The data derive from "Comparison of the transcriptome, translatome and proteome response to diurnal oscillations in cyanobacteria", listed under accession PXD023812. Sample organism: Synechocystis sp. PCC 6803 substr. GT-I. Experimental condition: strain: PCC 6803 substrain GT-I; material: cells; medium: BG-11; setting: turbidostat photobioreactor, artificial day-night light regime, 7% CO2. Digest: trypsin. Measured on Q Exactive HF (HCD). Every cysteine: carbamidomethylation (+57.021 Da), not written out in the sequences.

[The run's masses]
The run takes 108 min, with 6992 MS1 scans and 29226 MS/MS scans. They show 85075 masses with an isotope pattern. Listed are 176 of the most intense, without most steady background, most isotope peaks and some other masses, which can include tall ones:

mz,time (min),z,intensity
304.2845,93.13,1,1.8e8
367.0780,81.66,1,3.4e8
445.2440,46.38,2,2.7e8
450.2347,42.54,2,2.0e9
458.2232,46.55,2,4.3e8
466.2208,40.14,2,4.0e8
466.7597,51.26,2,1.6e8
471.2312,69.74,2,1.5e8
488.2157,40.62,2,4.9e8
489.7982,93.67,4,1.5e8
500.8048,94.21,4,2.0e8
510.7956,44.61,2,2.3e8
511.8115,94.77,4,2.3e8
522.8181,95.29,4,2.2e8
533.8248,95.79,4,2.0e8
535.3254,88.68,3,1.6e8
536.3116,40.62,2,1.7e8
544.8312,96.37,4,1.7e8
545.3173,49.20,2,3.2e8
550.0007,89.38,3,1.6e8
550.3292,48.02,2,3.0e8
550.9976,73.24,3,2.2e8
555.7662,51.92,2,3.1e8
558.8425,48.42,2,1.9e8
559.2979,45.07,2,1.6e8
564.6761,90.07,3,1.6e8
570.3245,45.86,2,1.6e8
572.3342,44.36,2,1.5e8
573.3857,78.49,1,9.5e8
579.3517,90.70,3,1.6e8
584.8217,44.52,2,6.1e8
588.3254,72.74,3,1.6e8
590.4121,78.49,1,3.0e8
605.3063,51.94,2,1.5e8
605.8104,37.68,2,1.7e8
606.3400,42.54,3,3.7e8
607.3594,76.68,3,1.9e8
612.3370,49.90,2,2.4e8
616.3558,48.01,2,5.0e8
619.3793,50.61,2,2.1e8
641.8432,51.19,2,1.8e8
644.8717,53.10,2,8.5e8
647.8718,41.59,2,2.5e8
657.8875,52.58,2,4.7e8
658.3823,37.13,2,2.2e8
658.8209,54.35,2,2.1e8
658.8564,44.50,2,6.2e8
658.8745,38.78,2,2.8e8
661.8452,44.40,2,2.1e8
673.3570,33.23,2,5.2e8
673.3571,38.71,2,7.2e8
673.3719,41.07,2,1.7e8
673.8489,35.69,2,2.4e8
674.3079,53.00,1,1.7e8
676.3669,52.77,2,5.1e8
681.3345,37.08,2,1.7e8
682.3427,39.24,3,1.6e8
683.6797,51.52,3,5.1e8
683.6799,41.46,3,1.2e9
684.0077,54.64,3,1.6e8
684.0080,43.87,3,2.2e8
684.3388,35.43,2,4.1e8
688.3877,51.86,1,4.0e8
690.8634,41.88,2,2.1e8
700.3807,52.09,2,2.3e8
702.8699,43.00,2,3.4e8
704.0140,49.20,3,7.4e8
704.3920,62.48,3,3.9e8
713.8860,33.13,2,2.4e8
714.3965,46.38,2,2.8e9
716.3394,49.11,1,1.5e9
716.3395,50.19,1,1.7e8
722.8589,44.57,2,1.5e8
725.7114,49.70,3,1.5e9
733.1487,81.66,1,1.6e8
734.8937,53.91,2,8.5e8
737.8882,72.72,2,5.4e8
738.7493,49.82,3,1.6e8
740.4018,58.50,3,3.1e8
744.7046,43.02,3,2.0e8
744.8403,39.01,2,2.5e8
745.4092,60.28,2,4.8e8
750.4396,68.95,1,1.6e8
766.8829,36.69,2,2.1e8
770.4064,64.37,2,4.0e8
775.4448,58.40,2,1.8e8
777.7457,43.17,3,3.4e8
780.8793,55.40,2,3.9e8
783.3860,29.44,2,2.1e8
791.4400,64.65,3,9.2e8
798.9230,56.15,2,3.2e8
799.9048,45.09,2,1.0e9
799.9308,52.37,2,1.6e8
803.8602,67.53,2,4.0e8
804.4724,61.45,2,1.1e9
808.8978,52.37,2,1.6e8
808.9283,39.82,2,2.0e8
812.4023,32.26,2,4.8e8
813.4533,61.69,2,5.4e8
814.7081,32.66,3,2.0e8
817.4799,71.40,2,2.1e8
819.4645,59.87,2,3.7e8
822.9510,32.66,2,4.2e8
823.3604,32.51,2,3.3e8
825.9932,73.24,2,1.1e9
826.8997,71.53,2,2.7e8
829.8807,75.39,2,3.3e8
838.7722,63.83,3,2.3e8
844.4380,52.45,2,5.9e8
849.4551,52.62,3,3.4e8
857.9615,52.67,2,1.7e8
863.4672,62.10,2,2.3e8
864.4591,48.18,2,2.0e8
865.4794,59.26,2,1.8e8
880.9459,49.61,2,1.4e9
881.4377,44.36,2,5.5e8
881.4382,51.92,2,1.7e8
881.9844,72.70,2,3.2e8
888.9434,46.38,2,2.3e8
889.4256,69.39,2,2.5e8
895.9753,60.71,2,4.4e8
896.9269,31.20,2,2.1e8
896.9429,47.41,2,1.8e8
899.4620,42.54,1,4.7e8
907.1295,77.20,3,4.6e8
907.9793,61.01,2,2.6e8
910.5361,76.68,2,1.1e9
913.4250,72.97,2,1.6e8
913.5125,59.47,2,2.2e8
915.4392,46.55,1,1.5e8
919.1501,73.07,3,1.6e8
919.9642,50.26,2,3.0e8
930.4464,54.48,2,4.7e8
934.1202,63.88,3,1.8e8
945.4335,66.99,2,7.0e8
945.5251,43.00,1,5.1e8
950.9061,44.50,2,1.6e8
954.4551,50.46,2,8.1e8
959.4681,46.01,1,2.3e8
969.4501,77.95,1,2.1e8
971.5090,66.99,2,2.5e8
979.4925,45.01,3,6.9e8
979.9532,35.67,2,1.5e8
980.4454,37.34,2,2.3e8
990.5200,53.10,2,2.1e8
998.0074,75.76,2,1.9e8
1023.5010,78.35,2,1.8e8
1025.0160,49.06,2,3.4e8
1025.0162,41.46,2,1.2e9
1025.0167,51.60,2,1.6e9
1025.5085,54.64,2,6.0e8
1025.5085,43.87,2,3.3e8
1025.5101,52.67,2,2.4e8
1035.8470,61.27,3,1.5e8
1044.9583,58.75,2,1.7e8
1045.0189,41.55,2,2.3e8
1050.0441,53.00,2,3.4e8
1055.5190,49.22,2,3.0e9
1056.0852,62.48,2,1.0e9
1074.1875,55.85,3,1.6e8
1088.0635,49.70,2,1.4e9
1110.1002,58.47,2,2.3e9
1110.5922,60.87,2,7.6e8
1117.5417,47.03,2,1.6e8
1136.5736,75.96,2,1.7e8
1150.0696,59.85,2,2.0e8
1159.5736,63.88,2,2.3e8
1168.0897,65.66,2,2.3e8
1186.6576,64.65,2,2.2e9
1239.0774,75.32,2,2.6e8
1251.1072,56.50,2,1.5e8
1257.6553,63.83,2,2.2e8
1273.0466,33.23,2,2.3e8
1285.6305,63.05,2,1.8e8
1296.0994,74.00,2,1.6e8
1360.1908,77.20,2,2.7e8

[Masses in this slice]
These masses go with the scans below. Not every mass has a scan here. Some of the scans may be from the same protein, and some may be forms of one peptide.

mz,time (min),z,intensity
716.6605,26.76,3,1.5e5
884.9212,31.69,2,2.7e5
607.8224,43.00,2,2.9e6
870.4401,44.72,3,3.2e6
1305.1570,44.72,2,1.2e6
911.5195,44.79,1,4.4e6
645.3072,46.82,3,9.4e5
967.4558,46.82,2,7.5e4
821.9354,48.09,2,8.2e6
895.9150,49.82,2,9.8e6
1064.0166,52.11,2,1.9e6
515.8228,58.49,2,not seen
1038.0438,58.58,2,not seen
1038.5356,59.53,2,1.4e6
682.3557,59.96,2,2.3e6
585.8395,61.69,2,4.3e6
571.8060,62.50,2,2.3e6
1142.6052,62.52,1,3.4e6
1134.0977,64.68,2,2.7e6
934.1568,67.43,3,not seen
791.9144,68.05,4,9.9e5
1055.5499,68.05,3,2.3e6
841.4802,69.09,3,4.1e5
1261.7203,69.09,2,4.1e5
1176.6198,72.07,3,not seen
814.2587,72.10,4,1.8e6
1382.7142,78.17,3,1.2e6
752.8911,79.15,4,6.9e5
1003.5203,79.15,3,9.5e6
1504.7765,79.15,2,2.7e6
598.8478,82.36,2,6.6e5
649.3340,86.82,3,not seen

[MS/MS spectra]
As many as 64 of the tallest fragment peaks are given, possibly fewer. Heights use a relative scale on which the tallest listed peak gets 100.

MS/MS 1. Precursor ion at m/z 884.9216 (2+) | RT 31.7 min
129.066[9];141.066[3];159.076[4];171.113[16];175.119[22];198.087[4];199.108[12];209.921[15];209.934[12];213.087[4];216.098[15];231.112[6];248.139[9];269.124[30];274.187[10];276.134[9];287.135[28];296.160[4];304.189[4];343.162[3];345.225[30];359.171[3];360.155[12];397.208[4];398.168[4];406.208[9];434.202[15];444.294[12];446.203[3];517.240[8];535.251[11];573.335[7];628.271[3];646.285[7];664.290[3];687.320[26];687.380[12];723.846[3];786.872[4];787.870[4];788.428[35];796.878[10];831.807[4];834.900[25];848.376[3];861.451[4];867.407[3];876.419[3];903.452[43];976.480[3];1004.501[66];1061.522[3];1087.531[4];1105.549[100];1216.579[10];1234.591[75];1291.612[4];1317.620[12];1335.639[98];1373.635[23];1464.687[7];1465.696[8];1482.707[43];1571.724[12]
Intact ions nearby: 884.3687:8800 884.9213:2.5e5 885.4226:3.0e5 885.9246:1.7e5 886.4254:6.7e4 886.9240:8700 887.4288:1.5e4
Annotation: 1105.549 y10+, 1335.639 y12+, 1234.591 y11+, 1004.501 y9+, 903.452 y8+, 1482.707 y13+, 788.428 y7+, 345.225 y3+, 269.124 b3-H2O+, 287.135 b3+, 175.119 y1+, 171.113 int. VA, 434.202 b4+, 216.098 int. SQ, 444.294 y4+, 687.380 y6+, 1317.620 y12-H2O+, 535.251 b5+, 1216.579 y11-H2O+, 796.878 y14-H2O++, 274.187 y2+, 276.134 int. QF, 248.139 int. QF-CO, 406.208 a4+, 1465.696 y13-H2O+ M+1, 517.240 b5-H2O+, 573.335 y5+, 1464.687 y13-H2O+, 646.285 b6-H2O+, 1087.531 y10-H2O+, 198.087 int. SQ-H2O, 159.076 b2+, 343.162 int. NEV, 141.066 b2-H2O+, 664.290 b6+, 848.376 b8-H2O+
Peptide call: ASQFTETTDTNEVAVR, firm

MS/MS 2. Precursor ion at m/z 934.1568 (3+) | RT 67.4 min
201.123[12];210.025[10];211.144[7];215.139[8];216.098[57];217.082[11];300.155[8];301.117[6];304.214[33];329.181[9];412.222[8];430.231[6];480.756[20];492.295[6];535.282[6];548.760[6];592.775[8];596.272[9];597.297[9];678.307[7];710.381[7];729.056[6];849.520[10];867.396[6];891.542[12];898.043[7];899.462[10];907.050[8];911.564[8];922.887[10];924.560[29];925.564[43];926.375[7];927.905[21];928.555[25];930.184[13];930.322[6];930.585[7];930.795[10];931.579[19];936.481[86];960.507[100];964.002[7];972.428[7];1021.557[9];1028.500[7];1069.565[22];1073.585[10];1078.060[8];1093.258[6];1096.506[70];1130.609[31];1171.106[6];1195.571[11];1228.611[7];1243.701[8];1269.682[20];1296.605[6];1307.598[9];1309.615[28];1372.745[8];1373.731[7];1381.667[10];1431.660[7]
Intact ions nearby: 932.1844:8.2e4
Annotation: 960.507 y8+, 1130.609 y10+, 480.756 y8++, 201.123 b2+, 1073.585 y9+, 1372.745 y12+, 1243.701 y11+, 492.295 y4+
Peptide call: SLNETLEAQN(deam)TLLELGIPAYHAFVR, tentative; alternatively SLN(deam)ETLEAQNTLLELGIPAYHAFVR, speculative; alternatively SLNETLEAQ(deam)NTLLELGIPAYHAFVR, speculative

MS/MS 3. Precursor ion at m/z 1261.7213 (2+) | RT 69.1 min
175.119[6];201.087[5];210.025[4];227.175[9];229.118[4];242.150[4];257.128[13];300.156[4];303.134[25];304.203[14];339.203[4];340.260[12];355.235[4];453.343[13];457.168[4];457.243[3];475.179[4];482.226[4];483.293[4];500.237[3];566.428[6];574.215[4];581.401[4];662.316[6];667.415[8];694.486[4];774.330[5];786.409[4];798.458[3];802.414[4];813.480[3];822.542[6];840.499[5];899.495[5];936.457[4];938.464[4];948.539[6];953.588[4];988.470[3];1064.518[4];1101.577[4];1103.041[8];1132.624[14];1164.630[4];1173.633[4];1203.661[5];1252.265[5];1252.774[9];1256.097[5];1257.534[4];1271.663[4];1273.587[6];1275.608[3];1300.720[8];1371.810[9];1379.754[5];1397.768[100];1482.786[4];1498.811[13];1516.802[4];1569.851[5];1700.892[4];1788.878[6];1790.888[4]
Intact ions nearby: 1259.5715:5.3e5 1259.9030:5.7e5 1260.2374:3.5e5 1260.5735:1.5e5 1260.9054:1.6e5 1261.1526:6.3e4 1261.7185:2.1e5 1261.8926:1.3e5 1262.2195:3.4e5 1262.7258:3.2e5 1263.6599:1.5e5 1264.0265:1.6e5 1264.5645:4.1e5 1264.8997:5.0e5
Annotation: 1397.768 y13+, 1132.624 y10+, 453.343 b4+, 1498.811 y14+, 340.260 b3+, 227.175 b2+, 1300.720 y12+, 822.542 b7+, 566.428 b5+, 948.539 y8+, 1569.851 y15+, 1203.661 y11+, 1379.754 y13-H2O+, 953.588 b8+, 229.118 int. DL, 694.486 b6+, 355.235 int. LLQ, 1700.892 y16+, 242.150 int. LQ, 483.293 int. LLQQ
Peptide call: LIILLQQMATPPAPSPDLYLISK, firm

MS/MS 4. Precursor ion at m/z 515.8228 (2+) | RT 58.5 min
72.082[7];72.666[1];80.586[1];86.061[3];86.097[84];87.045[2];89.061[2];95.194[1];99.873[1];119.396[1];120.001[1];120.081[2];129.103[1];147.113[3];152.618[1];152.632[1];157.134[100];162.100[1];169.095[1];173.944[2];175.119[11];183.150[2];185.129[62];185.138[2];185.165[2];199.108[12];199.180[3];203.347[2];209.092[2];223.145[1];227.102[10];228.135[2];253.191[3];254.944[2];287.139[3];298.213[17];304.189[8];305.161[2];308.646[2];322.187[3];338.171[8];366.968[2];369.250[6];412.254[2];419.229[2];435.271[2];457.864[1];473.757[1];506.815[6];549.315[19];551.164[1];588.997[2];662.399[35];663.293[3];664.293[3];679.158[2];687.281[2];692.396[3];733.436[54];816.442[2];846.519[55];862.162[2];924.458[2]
Annotation: 157.134 a2+, 86.097 Imm-L/I, 185.129 b2+, 846.519 y7+, 733.436 y6+, 662.399 y5+, 549.315 y4+, 298.213 b3+, 175.119 y1+, 506.815 prec-H2O++, 369.250 b4+, 322.187 y2+, 120.081 Imm-F, 412.254 int. LALN, 305.161 y2-NH3+, 435.271 y3+, 228.135 int. LN
Peptide call: AILALNLFR, firm

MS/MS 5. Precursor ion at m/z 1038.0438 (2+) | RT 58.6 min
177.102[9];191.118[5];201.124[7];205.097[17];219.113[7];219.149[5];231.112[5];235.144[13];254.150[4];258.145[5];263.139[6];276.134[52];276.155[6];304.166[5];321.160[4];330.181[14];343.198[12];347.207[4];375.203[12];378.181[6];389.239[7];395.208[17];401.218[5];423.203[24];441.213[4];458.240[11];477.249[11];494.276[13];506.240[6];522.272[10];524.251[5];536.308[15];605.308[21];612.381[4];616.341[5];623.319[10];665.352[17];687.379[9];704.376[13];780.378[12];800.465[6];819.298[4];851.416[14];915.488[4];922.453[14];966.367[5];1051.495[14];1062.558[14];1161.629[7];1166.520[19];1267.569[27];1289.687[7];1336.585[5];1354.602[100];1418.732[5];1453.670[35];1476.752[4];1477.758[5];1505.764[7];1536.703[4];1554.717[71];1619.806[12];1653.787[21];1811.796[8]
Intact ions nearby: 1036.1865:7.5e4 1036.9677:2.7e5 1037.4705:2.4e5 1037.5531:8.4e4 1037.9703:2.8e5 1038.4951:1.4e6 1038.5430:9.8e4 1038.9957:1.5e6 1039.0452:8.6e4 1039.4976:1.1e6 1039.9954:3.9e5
Annotation: 1062.558 y9+, 343.198 b4+, 1619.806 y14+, 687.379 y6+, 1505.764 y13+, 1161.629 y10+, 201.124 b2+, 1289.687 y11+, 800.465 y7+, 1418.732 y12+, 616.341 y5+, 915.488 y8+, 254.150 b3-H2O+
Peptide call: ISAAINSEQVFDIAAQEIR, good
Probable second peptide in the scan: GFAFVTVSTDEAADEFIEK (2+, m/z 1038.49): 205.097 b2+, 276.134 b3+, 276.155 y2+, 389.239 y3+, 423.203 b4+, 522.272 b5+, 536.308 y4+, 623.319 b6+, 665.352 y5+, 780.378 y6+, 851.416 y7+, 922.453 y8+, 1051.495 y9+, 1166.520 y10+, 1267.569 y11+, 1354.602 y12+, 1453.670 y13+, 1554.717 y14+, 1653.787 y15+

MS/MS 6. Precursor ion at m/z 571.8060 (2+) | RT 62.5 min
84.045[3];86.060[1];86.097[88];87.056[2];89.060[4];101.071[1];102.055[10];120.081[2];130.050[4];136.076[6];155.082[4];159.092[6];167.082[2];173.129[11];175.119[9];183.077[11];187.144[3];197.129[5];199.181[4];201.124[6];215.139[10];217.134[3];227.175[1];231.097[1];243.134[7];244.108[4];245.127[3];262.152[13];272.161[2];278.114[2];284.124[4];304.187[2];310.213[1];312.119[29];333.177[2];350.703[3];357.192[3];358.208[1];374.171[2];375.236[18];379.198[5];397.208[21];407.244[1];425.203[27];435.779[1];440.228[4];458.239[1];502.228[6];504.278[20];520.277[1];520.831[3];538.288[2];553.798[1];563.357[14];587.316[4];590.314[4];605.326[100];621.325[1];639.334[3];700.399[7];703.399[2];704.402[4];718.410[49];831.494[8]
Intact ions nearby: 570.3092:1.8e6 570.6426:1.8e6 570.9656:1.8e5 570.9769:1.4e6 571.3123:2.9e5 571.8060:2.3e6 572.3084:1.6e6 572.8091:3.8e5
Annotation: 605.326 y5+, 86.097 Imm-L/I, 718.410 y6+, 312.119 b3+, 425.203 b4+, 397.208 a4+, 504.278 y4+, 375.236 y3+, 262.152 y2+, 183.077 b2+, 102.055 Imm-E, 215.139 int. LT, 175.119 y1+, 831.494 y7+, 243.134 int. EL, 700.399 y6-H2O+, 197.129 int. LT-H2O, 199.181 int. LL-CO, 284.124 a3+, 155.082 a2+, 587.316 y5-H2O+, 350.703 y6-H2O++, 245.127 y2-NH3+, 84.045 a1+, 639.334 b6+, 187.144 int. LT-CO, 538.288 b5+, 621.325 b6-H2O+, 227.175 int. LL, 520.277 b5-H2O+, 358.208 y3-NH3+, 407.244 y7-H2O++, 101.071 Imm-Q, 231.097 int. TE
Peptide call: (pyro)-QAELLTELSR, firm
Probable second peptide in the scan: SLASSIVYNALASVGEK (3+, m/z 570.31): 201.124 b2+, 272.161 b3+, 333.177 y3+, 590.314 y6+, 703.399 y7+

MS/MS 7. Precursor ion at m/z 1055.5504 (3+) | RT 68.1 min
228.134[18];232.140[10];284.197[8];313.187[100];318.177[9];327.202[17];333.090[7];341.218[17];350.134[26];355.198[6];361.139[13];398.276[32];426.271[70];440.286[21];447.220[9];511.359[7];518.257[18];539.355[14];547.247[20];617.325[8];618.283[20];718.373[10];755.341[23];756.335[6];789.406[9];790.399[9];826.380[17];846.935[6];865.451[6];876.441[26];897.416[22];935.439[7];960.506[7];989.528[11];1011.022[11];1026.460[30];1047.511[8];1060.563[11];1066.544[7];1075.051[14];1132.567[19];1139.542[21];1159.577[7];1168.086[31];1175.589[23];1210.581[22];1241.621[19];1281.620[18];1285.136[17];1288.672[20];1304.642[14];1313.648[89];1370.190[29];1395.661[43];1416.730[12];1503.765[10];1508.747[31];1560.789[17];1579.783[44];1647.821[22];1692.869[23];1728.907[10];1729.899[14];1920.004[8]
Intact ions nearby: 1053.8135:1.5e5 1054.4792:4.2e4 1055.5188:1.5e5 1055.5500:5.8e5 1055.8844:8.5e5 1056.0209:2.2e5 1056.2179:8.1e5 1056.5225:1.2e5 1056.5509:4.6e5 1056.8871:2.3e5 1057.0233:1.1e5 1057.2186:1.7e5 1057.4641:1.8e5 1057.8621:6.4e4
Annotation: 313.187 b3+, 1313.648 y26++, 426.271 b4+, 1579.783 y16+, 1395.661 y14+, 398.276 a4+, 1168.086 y23++, 1508.747 y15+, 1026.460 y10+, 1370.190 y27++, 1692.869 y17+, 755.341 y7+, 1210.581 y12+, 897.416 y9+, 1139.542 y11+, 440.286 int. VNLI, 547.247 y5+, 618.283 y6+, 1132.567 y22++, 1241.621 y24++, 1281.620 y13+, 228.134 int. NL, 327.202 int. VNL, 1285.136 y25++, 341.218 int. NLI, 826.380 y8+, 1304.642 y26-H2O++, 1075.051 y21++, 539.355 b5+, 1011.022 y20++, 232.140 y2+, 790.399 y16++, 1920.004 y19+, 284.197 int. LIG, 1066.544 y21-NH3++, 511.359 a5+, 960.506 y19++, 1159.577 y23-NH3++, 846.935 y17++
Peptide call: VVNLIGSFADQTNLLALNAAIEAAHAGEEGR, firm
Probable second peptide in the scan: GEYLSGSQLDALSATVAEGNK (2+, m/z 1055.52): 318.177 y3+, 350.134 b3+, 447.220 y4+, 518.257 y5+, 617.325 y6+, 718.373 y7+, 789.406 y8+, 876.441 y9+, 989.528 y10+, 1060.563 y11+, 1175.589 y12+, 1288.672 y13+, 1416.730 y14+, 1503.765 y15+, 1560.789 y16+, 1647.821 y17+

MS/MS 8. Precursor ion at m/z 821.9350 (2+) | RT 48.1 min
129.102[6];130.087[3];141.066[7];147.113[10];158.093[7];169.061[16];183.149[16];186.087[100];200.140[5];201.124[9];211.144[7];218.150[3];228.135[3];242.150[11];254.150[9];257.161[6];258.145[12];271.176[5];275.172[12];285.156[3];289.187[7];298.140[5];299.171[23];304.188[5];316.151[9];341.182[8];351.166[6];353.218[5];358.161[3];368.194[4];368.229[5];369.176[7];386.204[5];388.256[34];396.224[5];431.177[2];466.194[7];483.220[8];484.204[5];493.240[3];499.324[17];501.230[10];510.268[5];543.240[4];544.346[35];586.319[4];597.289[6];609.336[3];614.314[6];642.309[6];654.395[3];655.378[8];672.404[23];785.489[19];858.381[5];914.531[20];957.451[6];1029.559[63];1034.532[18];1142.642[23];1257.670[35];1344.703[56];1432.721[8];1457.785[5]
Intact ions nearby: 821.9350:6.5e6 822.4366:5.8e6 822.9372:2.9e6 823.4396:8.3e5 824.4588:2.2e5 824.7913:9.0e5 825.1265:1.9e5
Annotation: 186.087 b2+, 1029.559 y9+, 1344.703 y12+, 1257.670 y11+, 544.346 y5+, 388.256 y3+, 672.404 y6+, 1142.642 y10+, 299.171 b3+, 914.531 y8+, 785.489 y7+, 169.061 b2-NH3+, 258.145 y2-NH3+, 275.172 y2+, 242.150 int. IQ, 147.113 y1+, 501.230 b5+, 316.151 int. LSD, 201.124 int. LS, 655.378 y6-NH3+, 483.220 b5-H2O+, 369.176 b4-NH3+, 158.093 a2+, 257.161 y2-H2O+, 129.102 y1-H2O+, 597.289 b6-NH3+, 614.314 b6+, 1457.785 y13+, 386.204 b4+, 271.176 a3+, 298.140 int. LSD-H2O, 858.381 b8+, 484.204 b5-NH3+, 200.140 int. NL-CO, 586.319 a6+, 368.194 b4-H2O+, 228.135 int. NL, 285.156 int. QGV, 358.161 int. IDE, 130.087 y1-NH3+, 431.177 int. SDID
Peptide call: ANLSDIDEIQGVIQK, firm

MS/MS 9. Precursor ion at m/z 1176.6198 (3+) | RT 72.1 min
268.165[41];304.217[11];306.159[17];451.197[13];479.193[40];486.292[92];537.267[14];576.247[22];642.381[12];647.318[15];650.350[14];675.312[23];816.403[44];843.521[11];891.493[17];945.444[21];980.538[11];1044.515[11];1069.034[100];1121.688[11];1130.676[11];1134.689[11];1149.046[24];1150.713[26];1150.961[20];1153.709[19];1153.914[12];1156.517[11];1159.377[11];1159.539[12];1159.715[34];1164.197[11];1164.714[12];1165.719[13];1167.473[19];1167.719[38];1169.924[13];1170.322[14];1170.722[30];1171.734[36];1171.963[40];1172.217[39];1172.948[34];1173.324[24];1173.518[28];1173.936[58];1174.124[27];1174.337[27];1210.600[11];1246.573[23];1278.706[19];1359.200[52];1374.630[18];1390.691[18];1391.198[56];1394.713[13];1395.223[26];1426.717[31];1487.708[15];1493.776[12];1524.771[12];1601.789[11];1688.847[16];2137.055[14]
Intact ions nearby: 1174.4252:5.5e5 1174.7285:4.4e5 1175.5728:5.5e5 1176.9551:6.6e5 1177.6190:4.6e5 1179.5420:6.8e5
Annotation: 1069.034 y20++, 816.403 y7+, 268.165 int. PVA, 1246.573 y11+, 945.444 y8+, 1278.706 b13+, 1374.630 y12+, 306.159 y2+, 891.493 b9-H2O+, 1487.708 y13+, 537.267 int. PPGGEV, 2137.055 y20+, 1493.776 y29-NH3++, 1159.539 y10+, 1044.515 y9+
Peptide call: VAQPELVTAIANALPPGGEVLLQSDVEPVAQDMR, good

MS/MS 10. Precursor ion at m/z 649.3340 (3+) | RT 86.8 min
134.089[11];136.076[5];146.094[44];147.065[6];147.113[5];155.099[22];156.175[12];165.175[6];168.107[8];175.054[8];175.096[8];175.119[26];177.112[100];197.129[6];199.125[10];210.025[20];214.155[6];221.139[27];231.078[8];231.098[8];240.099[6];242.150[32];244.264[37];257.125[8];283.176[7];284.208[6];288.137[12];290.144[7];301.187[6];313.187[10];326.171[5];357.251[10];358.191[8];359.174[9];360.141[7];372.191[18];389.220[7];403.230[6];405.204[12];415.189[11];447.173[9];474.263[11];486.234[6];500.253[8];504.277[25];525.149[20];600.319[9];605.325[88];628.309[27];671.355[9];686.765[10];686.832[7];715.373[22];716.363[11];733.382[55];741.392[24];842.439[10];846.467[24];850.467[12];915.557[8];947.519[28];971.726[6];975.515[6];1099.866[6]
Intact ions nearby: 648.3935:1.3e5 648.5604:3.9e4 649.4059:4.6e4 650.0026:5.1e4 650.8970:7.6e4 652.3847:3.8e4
Annotation: 605.325 y5+, 733.382 y6+, 628.309 b5+, 175.119 y1+, 504.277 y4+, 846.467 y7+, 741.392 b6+, 715.373 y6-H2O+, 372.191 b3+, 716.363 y6-NH3+, 842.439 b7+, 500.253 b4+, 358.191 y6-H2O++, 360.141 int. TEE, 389.220 int. FLQ, 290.144 y2+, 975.515 y8+, 403.230 y3+
Peptide call: (pyro)-QFLQQLTEELQTTLDR, firm

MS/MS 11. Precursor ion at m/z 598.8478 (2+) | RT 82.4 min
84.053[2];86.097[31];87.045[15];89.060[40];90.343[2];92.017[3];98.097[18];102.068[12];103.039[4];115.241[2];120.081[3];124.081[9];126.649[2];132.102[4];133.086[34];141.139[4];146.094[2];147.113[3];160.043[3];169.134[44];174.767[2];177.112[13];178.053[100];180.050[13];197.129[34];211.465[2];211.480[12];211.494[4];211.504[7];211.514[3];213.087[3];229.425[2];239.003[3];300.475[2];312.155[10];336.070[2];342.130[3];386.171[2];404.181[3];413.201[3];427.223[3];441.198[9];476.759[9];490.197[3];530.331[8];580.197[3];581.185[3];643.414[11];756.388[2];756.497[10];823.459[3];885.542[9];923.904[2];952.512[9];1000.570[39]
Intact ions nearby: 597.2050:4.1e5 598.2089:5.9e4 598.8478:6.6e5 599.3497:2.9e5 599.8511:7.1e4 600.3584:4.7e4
Annotation: 169.134 a2+, 1000.570 y8+, 197.129 b2+, 86.097 Imm-L/I, 98.097 a1+, 643.414 y5+, 312.155 b3+, 756.497 y6+, 952.512 b8+, 476.759 b8++, 441.198 b4+, 885.542 y7+, 530.331 y4+, 132.102 y1+, 413.201 a4+
Peptide call: (+26)-VADELLRELL, good

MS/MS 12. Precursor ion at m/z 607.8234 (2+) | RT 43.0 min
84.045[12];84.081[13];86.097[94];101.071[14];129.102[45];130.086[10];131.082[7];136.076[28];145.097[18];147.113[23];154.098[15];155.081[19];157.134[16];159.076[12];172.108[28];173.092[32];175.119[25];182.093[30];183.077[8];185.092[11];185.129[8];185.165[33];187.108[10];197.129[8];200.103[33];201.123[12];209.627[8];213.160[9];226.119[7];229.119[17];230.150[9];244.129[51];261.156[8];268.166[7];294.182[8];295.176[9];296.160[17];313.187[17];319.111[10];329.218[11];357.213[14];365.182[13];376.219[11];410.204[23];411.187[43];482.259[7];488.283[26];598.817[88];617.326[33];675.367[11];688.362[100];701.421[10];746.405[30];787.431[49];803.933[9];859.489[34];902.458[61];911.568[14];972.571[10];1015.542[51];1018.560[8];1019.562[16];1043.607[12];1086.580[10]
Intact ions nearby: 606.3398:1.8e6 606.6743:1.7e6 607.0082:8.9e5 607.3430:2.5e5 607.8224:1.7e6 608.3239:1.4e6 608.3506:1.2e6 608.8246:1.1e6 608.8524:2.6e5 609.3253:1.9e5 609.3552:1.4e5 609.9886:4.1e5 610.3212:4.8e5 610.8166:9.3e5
Annotation: 688.362 y6+, 86.097 Imm-L/I, 598.817 prec-H2O++, 902.458 y8+, 1015.542 y9+, 787.431 y7+, 411.187 b4-NH3+, 200.103 b2+, 617.326 y5+, 182.093 b2-H2O+, 172.108 a2+, 488.283 y4+, 175.119 y1+, 410.204 b4-H2O+, 296.160 b3-NH3+, 229.119 int. LD, 313.187 b3+, 157.134 int. AL-CO, 101.071 a1+, 201.123 int. LD-CO, 84.045 Imm-E-H2O, 1086.580 y10+, 295.176 b3-H2O+, 185.129 int. AL, 183.077 b2-NH3+
Peptide call: QALDVAEALER, firm

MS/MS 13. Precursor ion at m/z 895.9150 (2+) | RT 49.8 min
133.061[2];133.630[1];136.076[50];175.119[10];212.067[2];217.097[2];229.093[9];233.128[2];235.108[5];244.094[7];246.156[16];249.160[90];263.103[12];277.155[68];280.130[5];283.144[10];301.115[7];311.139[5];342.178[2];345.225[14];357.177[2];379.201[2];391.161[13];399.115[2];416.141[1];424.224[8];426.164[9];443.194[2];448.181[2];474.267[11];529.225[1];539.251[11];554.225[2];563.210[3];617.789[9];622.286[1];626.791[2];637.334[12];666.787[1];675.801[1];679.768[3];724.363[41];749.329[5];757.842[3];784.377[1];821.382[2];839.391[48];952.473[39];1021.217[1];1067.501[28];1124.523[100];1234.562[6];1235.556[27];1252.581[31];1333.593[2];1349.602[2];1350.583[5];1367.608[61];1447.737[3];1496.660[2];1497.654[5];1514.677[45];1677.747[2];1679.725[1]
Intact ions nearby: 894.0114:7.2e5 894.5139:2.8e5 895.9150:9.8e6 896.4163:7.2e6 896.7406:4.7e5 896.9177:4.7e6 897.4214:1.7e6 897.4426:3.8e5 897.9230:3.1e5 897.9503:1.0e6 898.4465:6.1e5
Annotation: 1124.523 y10+, 249.160 a2+, 277.155 b2+, 1367.608 y12+, 136.076 Imm-Y, 839.391 y7+, 1514.677 y13+, 724.363 y6+, 952.473 y8+, 1252.581 y11+, 1067.501 y9+, 1235.556 y11-NH3+, 246.156 y2+, 345.225 y3+, 391.161 int. FDQ, 637.334 y5+, 263.103 int. FD, 539.251 b4+, 474.267 y4+, 175.119 y1+, 283.144 int. YF-CO, 617.789 y11-H2O++, 426.164 int. YFD, 424.224 b3+, 244.094 int. DQ, 301.115 int. DQG, 1234.562 y11-H2O+, 235.108 int. FD-CO, 1350.583 y12-NH3+, 1497.654 y13-NH3+, 749.329 y13-NH3++, 311.139 int. YF, 757.842 y13++, 554.225 int. YFDQ, 448.181 int. FDQG, 626.791 y11++, 821.382 y7-H2O+, 1677.747 y14+, 1349.602 y12-H2O+, 1496.660 y13-H2O+, 416.141 int. DQGD, 675.801 y12-NH3++
Peptide call: LYFDQGDLDSYEVAR, firm

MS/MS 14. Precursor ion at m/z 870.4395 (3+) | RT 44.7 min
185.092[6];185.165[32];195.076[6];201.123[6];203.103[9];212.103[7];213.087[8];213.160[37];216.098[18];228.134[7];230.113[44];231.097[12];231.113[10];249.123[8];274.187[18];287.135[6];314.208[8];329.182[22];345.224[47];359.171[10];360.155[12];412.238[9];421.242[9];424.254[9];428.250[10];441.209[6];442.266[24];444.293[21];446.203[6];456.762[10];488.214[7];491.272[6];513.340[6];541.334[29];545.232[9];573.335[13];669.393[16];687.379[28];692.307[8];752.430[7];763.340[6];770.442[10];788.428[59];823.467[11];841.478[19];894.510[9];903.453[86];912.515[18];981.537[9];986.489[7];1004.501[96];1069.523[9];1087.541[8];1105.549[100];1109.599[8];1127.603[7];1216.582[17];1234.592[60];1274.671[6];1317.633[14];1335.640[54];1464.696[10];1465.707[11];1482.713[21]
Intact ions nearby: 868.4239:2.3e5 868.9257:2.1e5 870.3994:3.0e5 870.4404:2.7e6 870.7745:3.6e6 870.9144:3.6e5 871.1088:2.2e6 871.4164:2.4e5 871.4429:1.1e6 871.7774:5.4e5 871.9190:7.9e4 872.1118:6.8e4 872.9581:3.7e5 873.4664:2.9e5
Compared with scan 1, this peptide measures about 840.47 Da heavier. The peaks in common include that scan's y6+, y7+, y8+, y9+, y10+, y11+, y12+ and y13+. Moved by the same mass: scan 1's b3+ to 1127.603 (b11+ here), b4+ to 1274.671 (b12+ here).
Annotation: 1105.549 y10+, 1004.501 y9+, 903.453 y8+, 1234.592 y11+, 788.428 y7+, 1335.640 y12+, 345.224 y3+, 230.113 int. TQ, 213.160 b2+, 185.165 a2+, 541.334 b5+, 687.379 y6+, 442.266 b4+, 329.182 int. VTQ, 1482.713 y13+, 444.293 y4+, 841.478 b8+, 216.098 int. SQ, 912.515 b9+, 274.187 y2+, 1216.582 y11-H2O+, 669.393 b6+, 1317.633 y12-H2O+, 573.335 y5+, 231.097 int. TE, 823.467 b8-H2O+, 1465.707 y13-H2O+ M+1, 1464.696 y13-H2O+, 770.442 b7+, 231.113 int. FT-H2O, 428.250 int. VTQV, 203.103 int. TT, 894.510 b9-H2O+, 981.537 b10-H2O+, 424.254 b4-H2O+, 1087.541 y10-H2O+, 314.208 b3+, 249.123 int. FT, 213.087 int. TE-H2O, 1109.599 b11-H2O+, 1127.603 b11+, 752.430 b7-H2O+, 228.134 int. QV, 212.103 int. TQ-H2O, 986.489 y9-H2O+, 185.092 int. TT-H2O, 287.135 int. ASQ, 201.123 int. VT, 513.340 a5+, 1274.671 b12+
Peptide call: IVTQVQTAASQFTETTDTNEVAVR, firm

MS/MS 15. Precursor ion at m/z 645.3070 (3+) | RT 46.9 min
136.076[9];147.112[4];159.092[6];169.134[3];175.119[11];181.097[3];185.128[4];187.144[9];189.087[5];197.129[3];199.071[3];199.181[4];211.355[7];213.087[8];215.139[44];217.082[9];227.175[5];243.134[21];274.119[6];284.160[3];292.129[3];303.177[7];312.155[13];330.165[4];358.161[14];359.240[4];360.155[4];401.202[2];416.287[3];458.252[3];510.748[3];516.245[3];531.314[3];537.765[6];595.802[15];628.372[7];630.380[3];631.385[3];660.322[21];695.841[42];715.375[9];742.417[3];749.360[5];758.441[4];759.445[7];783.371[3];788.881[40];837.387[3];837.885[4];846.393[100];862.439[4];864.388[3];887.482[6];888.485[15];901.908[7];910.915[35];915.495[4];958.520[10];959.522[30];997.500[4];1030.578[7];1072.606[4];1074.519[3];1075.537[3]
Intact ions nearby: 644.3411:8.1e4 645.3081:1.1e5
Annotation: 846.393 y14++, 215.139 a2+, 695.841 y12++, 788.881 y13++, 910.915 y15++, 243.134 b2+, 660.322 y11++, 595.802 y10++, 358.161 b3+, 175.119 y1+, 901.908 y15-H2O++, 159.092 Imm-W, 749.360 y6+, 330.165 a3+, 359.240 y3+, 185.128 int. AI, 837.885 y14-NH3++, 837.387 y14-H2O++, 510.748 y8++, 864.388 y7+
Peptide call: LEDWAEAVRDCTEAIR, firm

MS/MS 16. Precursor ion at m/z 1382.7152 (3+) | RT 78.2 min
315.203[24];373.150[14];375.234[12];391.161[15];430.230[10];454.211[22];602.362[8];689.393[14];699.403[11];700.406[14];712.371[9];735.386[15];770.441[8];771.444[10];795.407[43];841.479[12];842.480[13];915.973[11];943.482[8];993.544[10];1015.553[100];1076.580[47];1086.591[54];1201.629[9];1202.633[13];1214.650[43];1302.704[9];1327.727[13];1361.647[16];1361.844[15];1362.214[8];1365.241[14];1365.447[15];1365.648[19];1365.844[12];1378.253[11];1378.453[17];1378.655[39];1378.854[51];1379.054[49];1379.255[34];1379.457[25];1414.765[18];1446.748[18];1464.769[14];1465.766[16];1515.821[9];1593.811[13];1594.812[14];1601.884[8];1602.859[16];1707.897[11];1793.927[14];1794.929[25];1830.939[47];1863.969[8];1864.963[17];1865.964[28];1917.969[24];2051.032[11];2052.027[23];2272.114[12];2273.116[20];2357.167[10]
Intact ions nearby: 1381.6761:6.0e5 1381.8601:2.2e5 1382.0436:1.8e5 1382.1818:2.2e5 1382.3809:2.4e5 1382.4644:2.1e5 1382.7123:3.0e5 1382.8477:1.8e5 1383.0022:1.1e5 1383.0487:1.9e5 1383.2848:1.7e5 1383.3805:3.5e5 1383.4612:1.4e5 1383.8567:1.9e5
Annotation: 1015.553 y10+, 1086.591 y11+, 1076.580 b10+, 1830.939 y18+, 795.407 b7+, 1214.650 y12+, 1917.969 y19+, 454.211 int. PPMQ, 1414.765 y14+, 1602.859 y16+, 689.393 y7+, 1327.727 y13+, 375.234 y3+, 915.973 y18++, 430.230 int. TSIQ, 2357.167 y23+, 1515.821 y15+, 1601.884 b15+, 602.362 y6+
Peptide call: VELPPMQPLAPLMAIADPDNLSPMSTSIQAPTQSGGLSLR at M+2, good

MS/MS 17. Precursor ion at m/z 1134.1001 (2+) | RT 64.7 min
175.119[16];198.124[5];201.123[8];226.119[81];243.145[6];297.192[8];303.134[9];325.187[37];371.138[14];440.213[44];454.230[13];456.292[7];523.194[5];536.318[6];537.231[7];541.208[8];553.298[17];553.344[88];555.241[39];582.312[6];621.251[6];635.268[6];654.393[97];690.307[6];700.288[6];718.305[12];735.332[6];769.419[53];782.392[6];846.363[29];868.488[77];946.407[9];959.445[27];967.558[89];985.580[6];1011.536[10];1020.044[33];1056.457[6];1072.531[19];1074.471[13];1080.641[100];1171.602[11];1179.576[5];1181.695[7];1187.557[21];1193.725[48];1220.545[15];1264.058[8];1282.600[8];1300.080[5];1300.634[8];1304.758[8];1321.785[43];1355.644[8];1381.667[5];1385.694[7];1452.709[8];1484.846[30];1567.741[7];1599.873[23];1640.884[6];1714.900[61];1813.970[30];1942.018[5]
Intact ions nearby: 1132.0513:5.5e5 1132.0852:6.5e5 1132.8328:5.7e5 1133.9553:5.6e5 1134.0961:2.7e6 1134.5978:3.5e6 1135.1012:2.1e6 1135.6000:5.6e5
Annotation: 1080.641 y10+, 654.393 y6+, 967.558 y9+, 553.344 y5+, 226.119 int. PQ, 868.488 y8+, 1714.900 y15+, 769.419 y7+, 1193.725 y11+, 440.213 int. PQVD, 1321.785 y12+, 555.241 int. PQVDD, 325.187 int. PQV, 1020.044 y18++, 1484.846 y13+, 1813.970 y16+, 1599.873 y14+, 1187.557 b10+, 553.298 b5+, 175.119 y1+, 454.230 b4+, 1074.471 b9+, 718.305 int. PQVDDY, 1011.536 y18-NH3++, 946.407 b8+, 201.123 a2+, 1304.758 y12-NH3+, 1300.634 b11+, 456.292 y4+, 536.318 y5-NH3+, 1056.457 b9-H2O+, 198.124 int. PQ-CO, 1942.018 y17+
Peptide call: DLPQVDDYQIIVVDTPPALR, firm

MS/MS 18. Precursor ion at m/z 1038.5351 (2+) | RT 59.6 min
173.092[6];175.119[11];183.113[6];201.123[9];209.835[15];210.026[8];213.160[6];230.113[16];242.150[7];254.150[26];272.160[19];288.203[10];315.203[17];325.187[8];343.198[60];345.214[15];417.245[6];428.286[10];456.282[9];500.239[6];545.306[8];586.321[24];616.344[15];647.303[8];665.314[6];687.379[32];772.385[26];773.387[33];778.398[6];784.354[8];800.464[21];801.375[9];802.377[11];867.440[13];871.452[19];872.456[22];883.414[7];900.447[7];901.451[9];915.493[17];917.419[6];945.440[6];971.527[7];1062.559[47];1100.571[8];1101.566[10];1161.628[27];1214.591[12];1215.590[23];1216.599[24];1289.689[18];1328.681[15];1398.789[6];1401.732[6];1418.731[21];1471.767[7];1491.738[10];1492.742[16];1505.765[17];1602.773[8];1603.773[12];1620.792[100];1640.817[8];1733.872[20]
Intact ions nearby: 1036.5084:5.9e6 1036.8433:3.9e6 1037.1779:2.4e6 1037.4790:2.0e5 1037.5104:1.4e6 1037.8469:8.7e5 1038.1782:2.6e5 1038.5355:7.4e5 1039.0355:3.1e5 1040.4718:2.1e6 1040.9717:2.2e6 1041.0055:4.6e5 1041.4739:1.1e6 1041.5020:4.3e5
Against scan 5, this peptide measures about 0.98 Da heavier. Recurring here: that scan's y6+, y7+, y8+, y9+, y10+, y11+, y12+ and y13+. Shifted by that mass: scan 5's y14+ to 1620.792.
Annotation: 1620.792 y14+, 343.198 b4+, 1062.559 y9+, 687.379 y6+, 1161.628 y10+, 254.150 b3-H2O+, 1418.731 y12+, 800.464 y7+, 1733.872 y15+, 272.160 b3+, 1289.689 y11+, 315.203 a4+, 1505.765 y13+, 915.493 y8+, 230.113 int. SAA, 616.344 y5+, 867.440 y15++, 1603.773 y14-NH3+, 802.377 y14-NH3++, 175.119 y1+, 288.203 y2+, 428.286 a5+, 456.282 b5+, 201.123 b2+, 325.187 b4-H2O+, 545.306 y4+, 1602.773 y14-H2O+, 183.113 b2-H2O+, 417.245 y3+
Peptide call: ISAAIN(deam)SEQVFDIAAQEIR, firm

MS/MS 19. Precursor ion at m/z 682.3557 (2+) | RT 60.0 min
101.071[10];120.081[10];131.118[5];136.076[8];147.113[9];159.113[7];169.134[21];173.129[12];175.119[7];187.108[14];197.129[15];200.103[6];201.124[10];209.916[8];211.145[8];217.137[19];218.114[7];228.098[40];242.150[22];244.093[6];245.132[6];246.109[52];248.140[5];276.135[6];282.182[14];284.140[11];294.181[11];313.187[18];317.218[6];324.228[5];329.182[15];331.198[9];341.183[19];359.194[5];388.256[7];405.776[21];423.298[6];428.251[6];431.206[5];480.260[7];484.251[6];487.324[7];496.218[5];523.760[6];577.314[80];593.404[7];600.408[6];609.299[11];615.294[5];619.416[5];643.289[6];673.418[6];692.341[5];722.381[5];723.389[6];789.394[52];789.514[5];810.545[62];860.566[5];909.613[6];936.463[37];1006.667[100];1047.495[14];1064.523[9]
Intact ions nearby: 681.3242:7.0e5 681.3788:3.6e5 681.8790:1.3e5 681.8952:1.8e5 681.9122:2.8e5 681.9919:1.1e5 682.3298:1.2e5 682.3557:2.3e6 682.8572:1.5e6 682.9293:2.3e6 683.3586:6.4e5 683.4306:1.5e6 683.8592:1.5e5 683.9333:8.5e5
Annotation: 577.314 y4+, 789.394 y6+, 936.463 y7+, 329.182 int. SIQ, 282.182 b3-H2O+, 187.108 b2+, 1047.495 y8-NH3+, 294.181 y2+, 120.081 Imm-F, 101.071 Imm-Q, 1064.523 y8+, 147.113 y1+, 480.260 y3+, 159.113 a2+, 428.251 b4+, 643.289 int. PDPWF, 523.760 y8-H2O++, 431.206 int. PWF, 496.218 int. PDPW, 692.341 y5+
Peptide call: VSIQFPDPWFK, firm
Probable second peptide in the scan: SGTLPVPLIVGLAK (2+, m/z 682.93): 246.109 b3+, 359.194 b4+, 388.256 y4+, 487.324 y5+, 600.408 y6+, 810.545 y8+, 909.613 y9+, 1006.667 y10+

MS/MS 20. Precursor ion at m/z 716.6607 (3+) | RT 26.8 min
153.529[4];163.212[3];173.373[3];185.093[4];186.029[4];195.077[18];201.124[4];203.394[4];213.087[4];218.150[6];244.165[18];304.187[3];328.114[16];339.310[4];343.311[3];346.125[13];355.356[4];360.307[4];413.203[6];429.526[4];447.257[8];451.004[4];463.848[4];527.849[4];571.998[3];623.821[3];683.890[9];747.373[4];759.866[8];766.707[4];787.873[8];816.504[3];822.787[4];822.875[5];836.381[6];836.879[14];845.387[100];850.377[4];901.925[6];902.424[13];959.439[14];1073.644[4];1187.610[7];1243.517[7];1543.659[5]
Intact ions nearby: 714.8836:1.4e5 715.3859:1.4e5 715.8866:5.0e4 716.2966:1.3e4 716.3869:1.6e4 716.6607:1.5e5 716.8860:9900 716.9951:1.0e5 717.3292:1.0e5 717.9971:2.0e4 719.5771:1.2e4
Annotation: 845.387 y16++, 328.114 b3-H2O+, 836.879 y16-NH3++, 959.439 y18++, 346.125 b3+, 902.424 y17++ M+1, 447.257 y4+, 787.873 y15++, 901.925 y17++, 218.150 y2+, 836.381 y16-H2O++, 201.124 y2-NH3+, 213.087 b2-H2O+
Peptide call: ETDIN(deam)GDEADRGIQADTQAK, good

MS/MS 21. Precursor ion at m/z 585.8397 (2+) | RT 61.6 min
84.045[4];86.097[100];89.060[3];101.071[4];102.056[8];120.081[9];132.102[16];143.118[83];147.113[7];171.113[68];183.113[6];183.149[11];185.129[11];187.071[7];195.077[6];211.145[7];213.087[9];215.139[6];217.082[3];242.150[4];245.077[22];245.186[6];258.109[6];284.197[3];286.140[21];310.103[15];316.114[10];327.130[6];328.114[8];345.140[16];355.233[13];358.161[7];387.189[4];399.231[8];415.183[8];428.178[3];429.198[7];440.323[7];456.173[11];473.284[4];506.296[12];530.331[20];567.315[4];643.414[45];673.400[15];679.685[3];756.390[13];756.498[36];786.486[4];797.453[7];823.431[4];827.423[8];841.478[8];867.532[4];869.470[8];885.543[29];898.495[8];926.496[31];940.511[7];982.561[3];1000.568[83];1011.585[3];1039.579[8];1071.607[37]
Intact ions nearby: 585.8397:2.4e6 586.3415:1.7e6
Against scan 11, this peptide measures about 26.02 Da lighter. Shared peaks include scan 11's y1+, y4+, y5+, y6+, y7+ and y8+. Shifted by that mass: scan 11's b2+ to 171.113, b3+ to 286.140, b4+ to 415.183, b8+ to 926.496.
Annotation: 86.097 Imm-L/I, 143.118 a2+, 1000.568 y8+, 171.113 b2+, 643.414 y5+, 1071.607 y9+, 756.498 y6+, 926.496 b8+, 885.543 y7+, 245.077 int. DE, 286.140 b3+, 530.331 y4+, 132.102 y1+, 316.114 int. ADE, 898.495 a8+, 399.231 b7++, 1039.579 b9+, 102.056 Imm-E, 415.183 b4+, 797.453 b7+, 358.161 int. DEL, 429.198 int. ADEL, 187.071 int. AD, 245.186 y2+, 84.045 Imm-E-H2O, 387.189 a4+, 867.532 y7-H2O+, 1011.585 a9+, 217.082 int. DE-CO, 982.561 y8-H2O+
Peptide call: VADELLRELL, firm

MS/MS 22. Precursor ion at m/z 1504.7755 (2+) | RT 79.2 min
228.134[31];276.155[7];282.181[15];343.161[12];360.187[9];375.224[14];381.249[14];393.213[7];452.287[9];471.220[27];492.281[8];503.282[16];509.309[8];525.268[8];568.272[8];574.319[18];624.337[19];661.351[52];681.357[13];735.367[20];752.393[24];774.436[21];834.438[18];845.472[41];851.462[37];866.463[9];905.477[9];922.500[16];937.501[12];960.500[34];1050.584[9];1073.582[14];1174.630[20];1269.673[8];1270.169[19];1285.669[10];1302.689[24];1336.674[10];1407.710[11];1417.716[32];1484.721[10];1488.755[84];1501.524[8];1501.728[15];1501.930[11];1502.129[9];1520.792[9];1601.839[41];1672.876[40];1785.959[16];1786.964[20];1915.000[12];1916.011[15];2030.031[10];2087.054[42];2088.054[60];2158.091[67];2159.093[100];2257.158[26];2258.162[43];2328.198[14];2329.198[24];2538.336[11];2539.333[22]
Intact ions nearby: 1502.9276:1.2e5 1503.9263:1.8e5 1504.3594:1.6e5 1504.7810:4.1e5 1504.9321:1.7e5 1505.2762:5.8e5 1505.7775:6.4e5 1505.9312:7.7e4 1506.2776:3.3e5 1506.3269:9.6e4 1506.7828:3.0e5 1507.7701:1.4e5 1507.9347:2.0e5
Annotation: 2159.093 y21+ M+1, 1488.755 y14+, 2158.091 y21+, 2088.054 y20+ M+1, 661.351 y6+, 2258.162 y22+ M+1, 2087.054 y20+, 1601.839 y15+, 845.472 y8+, 1672.876 y16+, 851.462 b8+, 960.500 y9+, 1417.716 y13+, 228.134 b2+, 471.220 b4+, 2257.158 y22+, 752.393 b7+, 1302.689 y12+, 2329.198 y23+ M+1, 2539.333 y25+ M+1, 774.436 y7+, 735.367 b7-NH3+, 1786.964 y17+ M+1, 1174.630 y11+, 1270.169 y25++ M+1, 834.438 b8-NH3+, 574.319 y5+, 503.282 y4+, 1785.959 y17+, 922.500 b9+, 282.181 int. PLA, 1916.011 y18+ M+1, 1073.582 y10+, 2328.198 y23+, 381.249 int. PLAV, 375.224 y3+, 681.357 b6+, 343.161 b3+, 1915.000 y18+, 1407.710 b14+, 2538.336 y25+, 1285.669 y12-NH3+, 2030.031 y19+, 1336.674 b13+, 905.477 b9-NH3+, 452.287 int. PLAVA, 1520.792 b15+, 509.309 int. PLAVAG, 568.272 b5+, 1269.673 y25++, 276.155 y2+
Peptide call: NLDQPLAVAGDELAIADQTIDALSAQVEK, firm

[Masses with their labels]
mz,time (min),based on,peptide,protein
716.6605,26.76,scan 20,ETDIN(deam)GDEADRGIQADTQAK,sll0041
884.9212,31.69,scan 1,ASQFTETTDTNEVAVR,sll0041
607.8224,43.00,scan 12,QALDVAEALER,sll0041
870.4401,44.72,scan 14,IVTQVQTAASQFTETTDTNEVAVR,sll0041
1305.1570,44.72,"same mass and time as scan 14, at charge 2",IVTQVQTAASQFTETTDTNEVAVR,sll0041
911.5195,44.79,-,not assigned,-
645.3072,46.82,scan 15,LEDWAEAVRDCTEAIR,Slr0151 protein (P74450)
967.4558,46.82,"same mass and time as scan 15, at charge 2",LEDWAEAVRDCTEAIR,Slr0151 protein (P74450)
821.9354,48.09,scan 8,ANLSDIDEIQGVIQK,sll0041
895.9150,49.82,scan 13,LYFDQGDLDSYEVAR,Slr0151 protein (P74450)
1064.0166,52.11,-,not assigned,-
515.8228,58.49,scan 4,AILALNLFR,murT
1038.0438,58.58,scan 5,ISAAINSEQVFDIAAQEIR,sll0041
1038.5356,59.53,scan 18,ISAAIN(deam)SEQVFDIAAQEIR,sll0041
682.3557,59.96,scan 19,VSIQFPDPWFK,trmB
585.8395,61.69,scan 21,VADELLRELL,Slr0110 protein (Q55886)
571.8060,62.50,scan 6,(pyro)-QAELLTELSR,sll0041
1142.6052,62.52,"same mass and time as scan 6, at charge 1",(pyro)-QAELLTELSR,sll0041
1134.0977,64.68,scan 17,DLPQVDDYQIIVVDTPPALR,Slr0110 protein (Q55886)
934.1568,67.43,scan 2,SLNETLEAQN(deam)TLLELGIPAYHAFVR (uncertain),Slr0110 protein (Q55886)
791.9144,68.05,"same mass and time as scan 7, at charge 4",VVNLIGSFADQTNLLALNAAIEAAHAGEEGR,sll0041
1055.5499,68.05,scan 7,VVNLIGSFADQTNLLALNAAIEAAHAGEEGR,sll0041
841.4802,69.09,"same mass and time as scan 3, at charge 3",LIILLQQMATPPAPSPDLYLISK,hisS
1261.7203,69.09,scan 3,LIILLQQMATPPAPSPDLYLISK,hisS
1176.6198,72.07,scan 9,VAQPELVTAIANALPPGGEVLLQSDVEPVAQDMR,trmB
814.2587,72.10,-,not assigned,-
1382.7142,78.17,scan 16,VELPPMQPLAPLMAIADPDNLSPMSTSIQAPTQSGGLSLR at M+2,sll0041
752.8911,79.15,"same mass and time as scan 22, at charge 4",NLDQPLAVAGDELAIADQTIDALSAQVEK,sll0041
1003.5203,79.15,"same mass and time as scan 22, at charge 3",NLDQPLAVAGDELAIADQTIDALSAQVEK,sll0041
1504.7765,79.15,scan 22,NLDQPLAVAGDELAIADQTIDALSAQVEK,sll0041
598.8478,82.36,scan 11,(+26)-VADELLRELL,Slr0110 protein (Q55886)
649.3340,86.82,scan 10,(pyro)-QFLQQLTEELQTTLDR,sll0041

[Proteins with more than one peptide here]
- Scans 1, 5, 6, 7, 8, 10, 12, 14, 16, 18, 20 and 22: 11 peptides of Putative methyl-accepting chemotaxis protein sll0041 (sll0041, Q55445). These scans cover residues 71-90, 158-197, 286-314, 325-349, 465-480, 504-522, 720-743, 752-762 and 832-862 of its 1000 residues.
- Scans 2, 11, 17 and 21: 3 peptides of Slr0110 protein (slr0110, Q55886). These scans cover residues 72-91, 145-169 and 202-211 of its 211 residues.
- Scans 9 and 19: 2 peptides of tRNA (guanine-N(7)-)-methyltransferase (trmB, P73161). These scans cover residues 111-121 and 129-162 of its 211 residues.
- Scans 13 and 15: 2 peptides of Slr0151 protein (slr0151, P74450). These scans cover residues 198-213 and 248-262 of its 320 residues.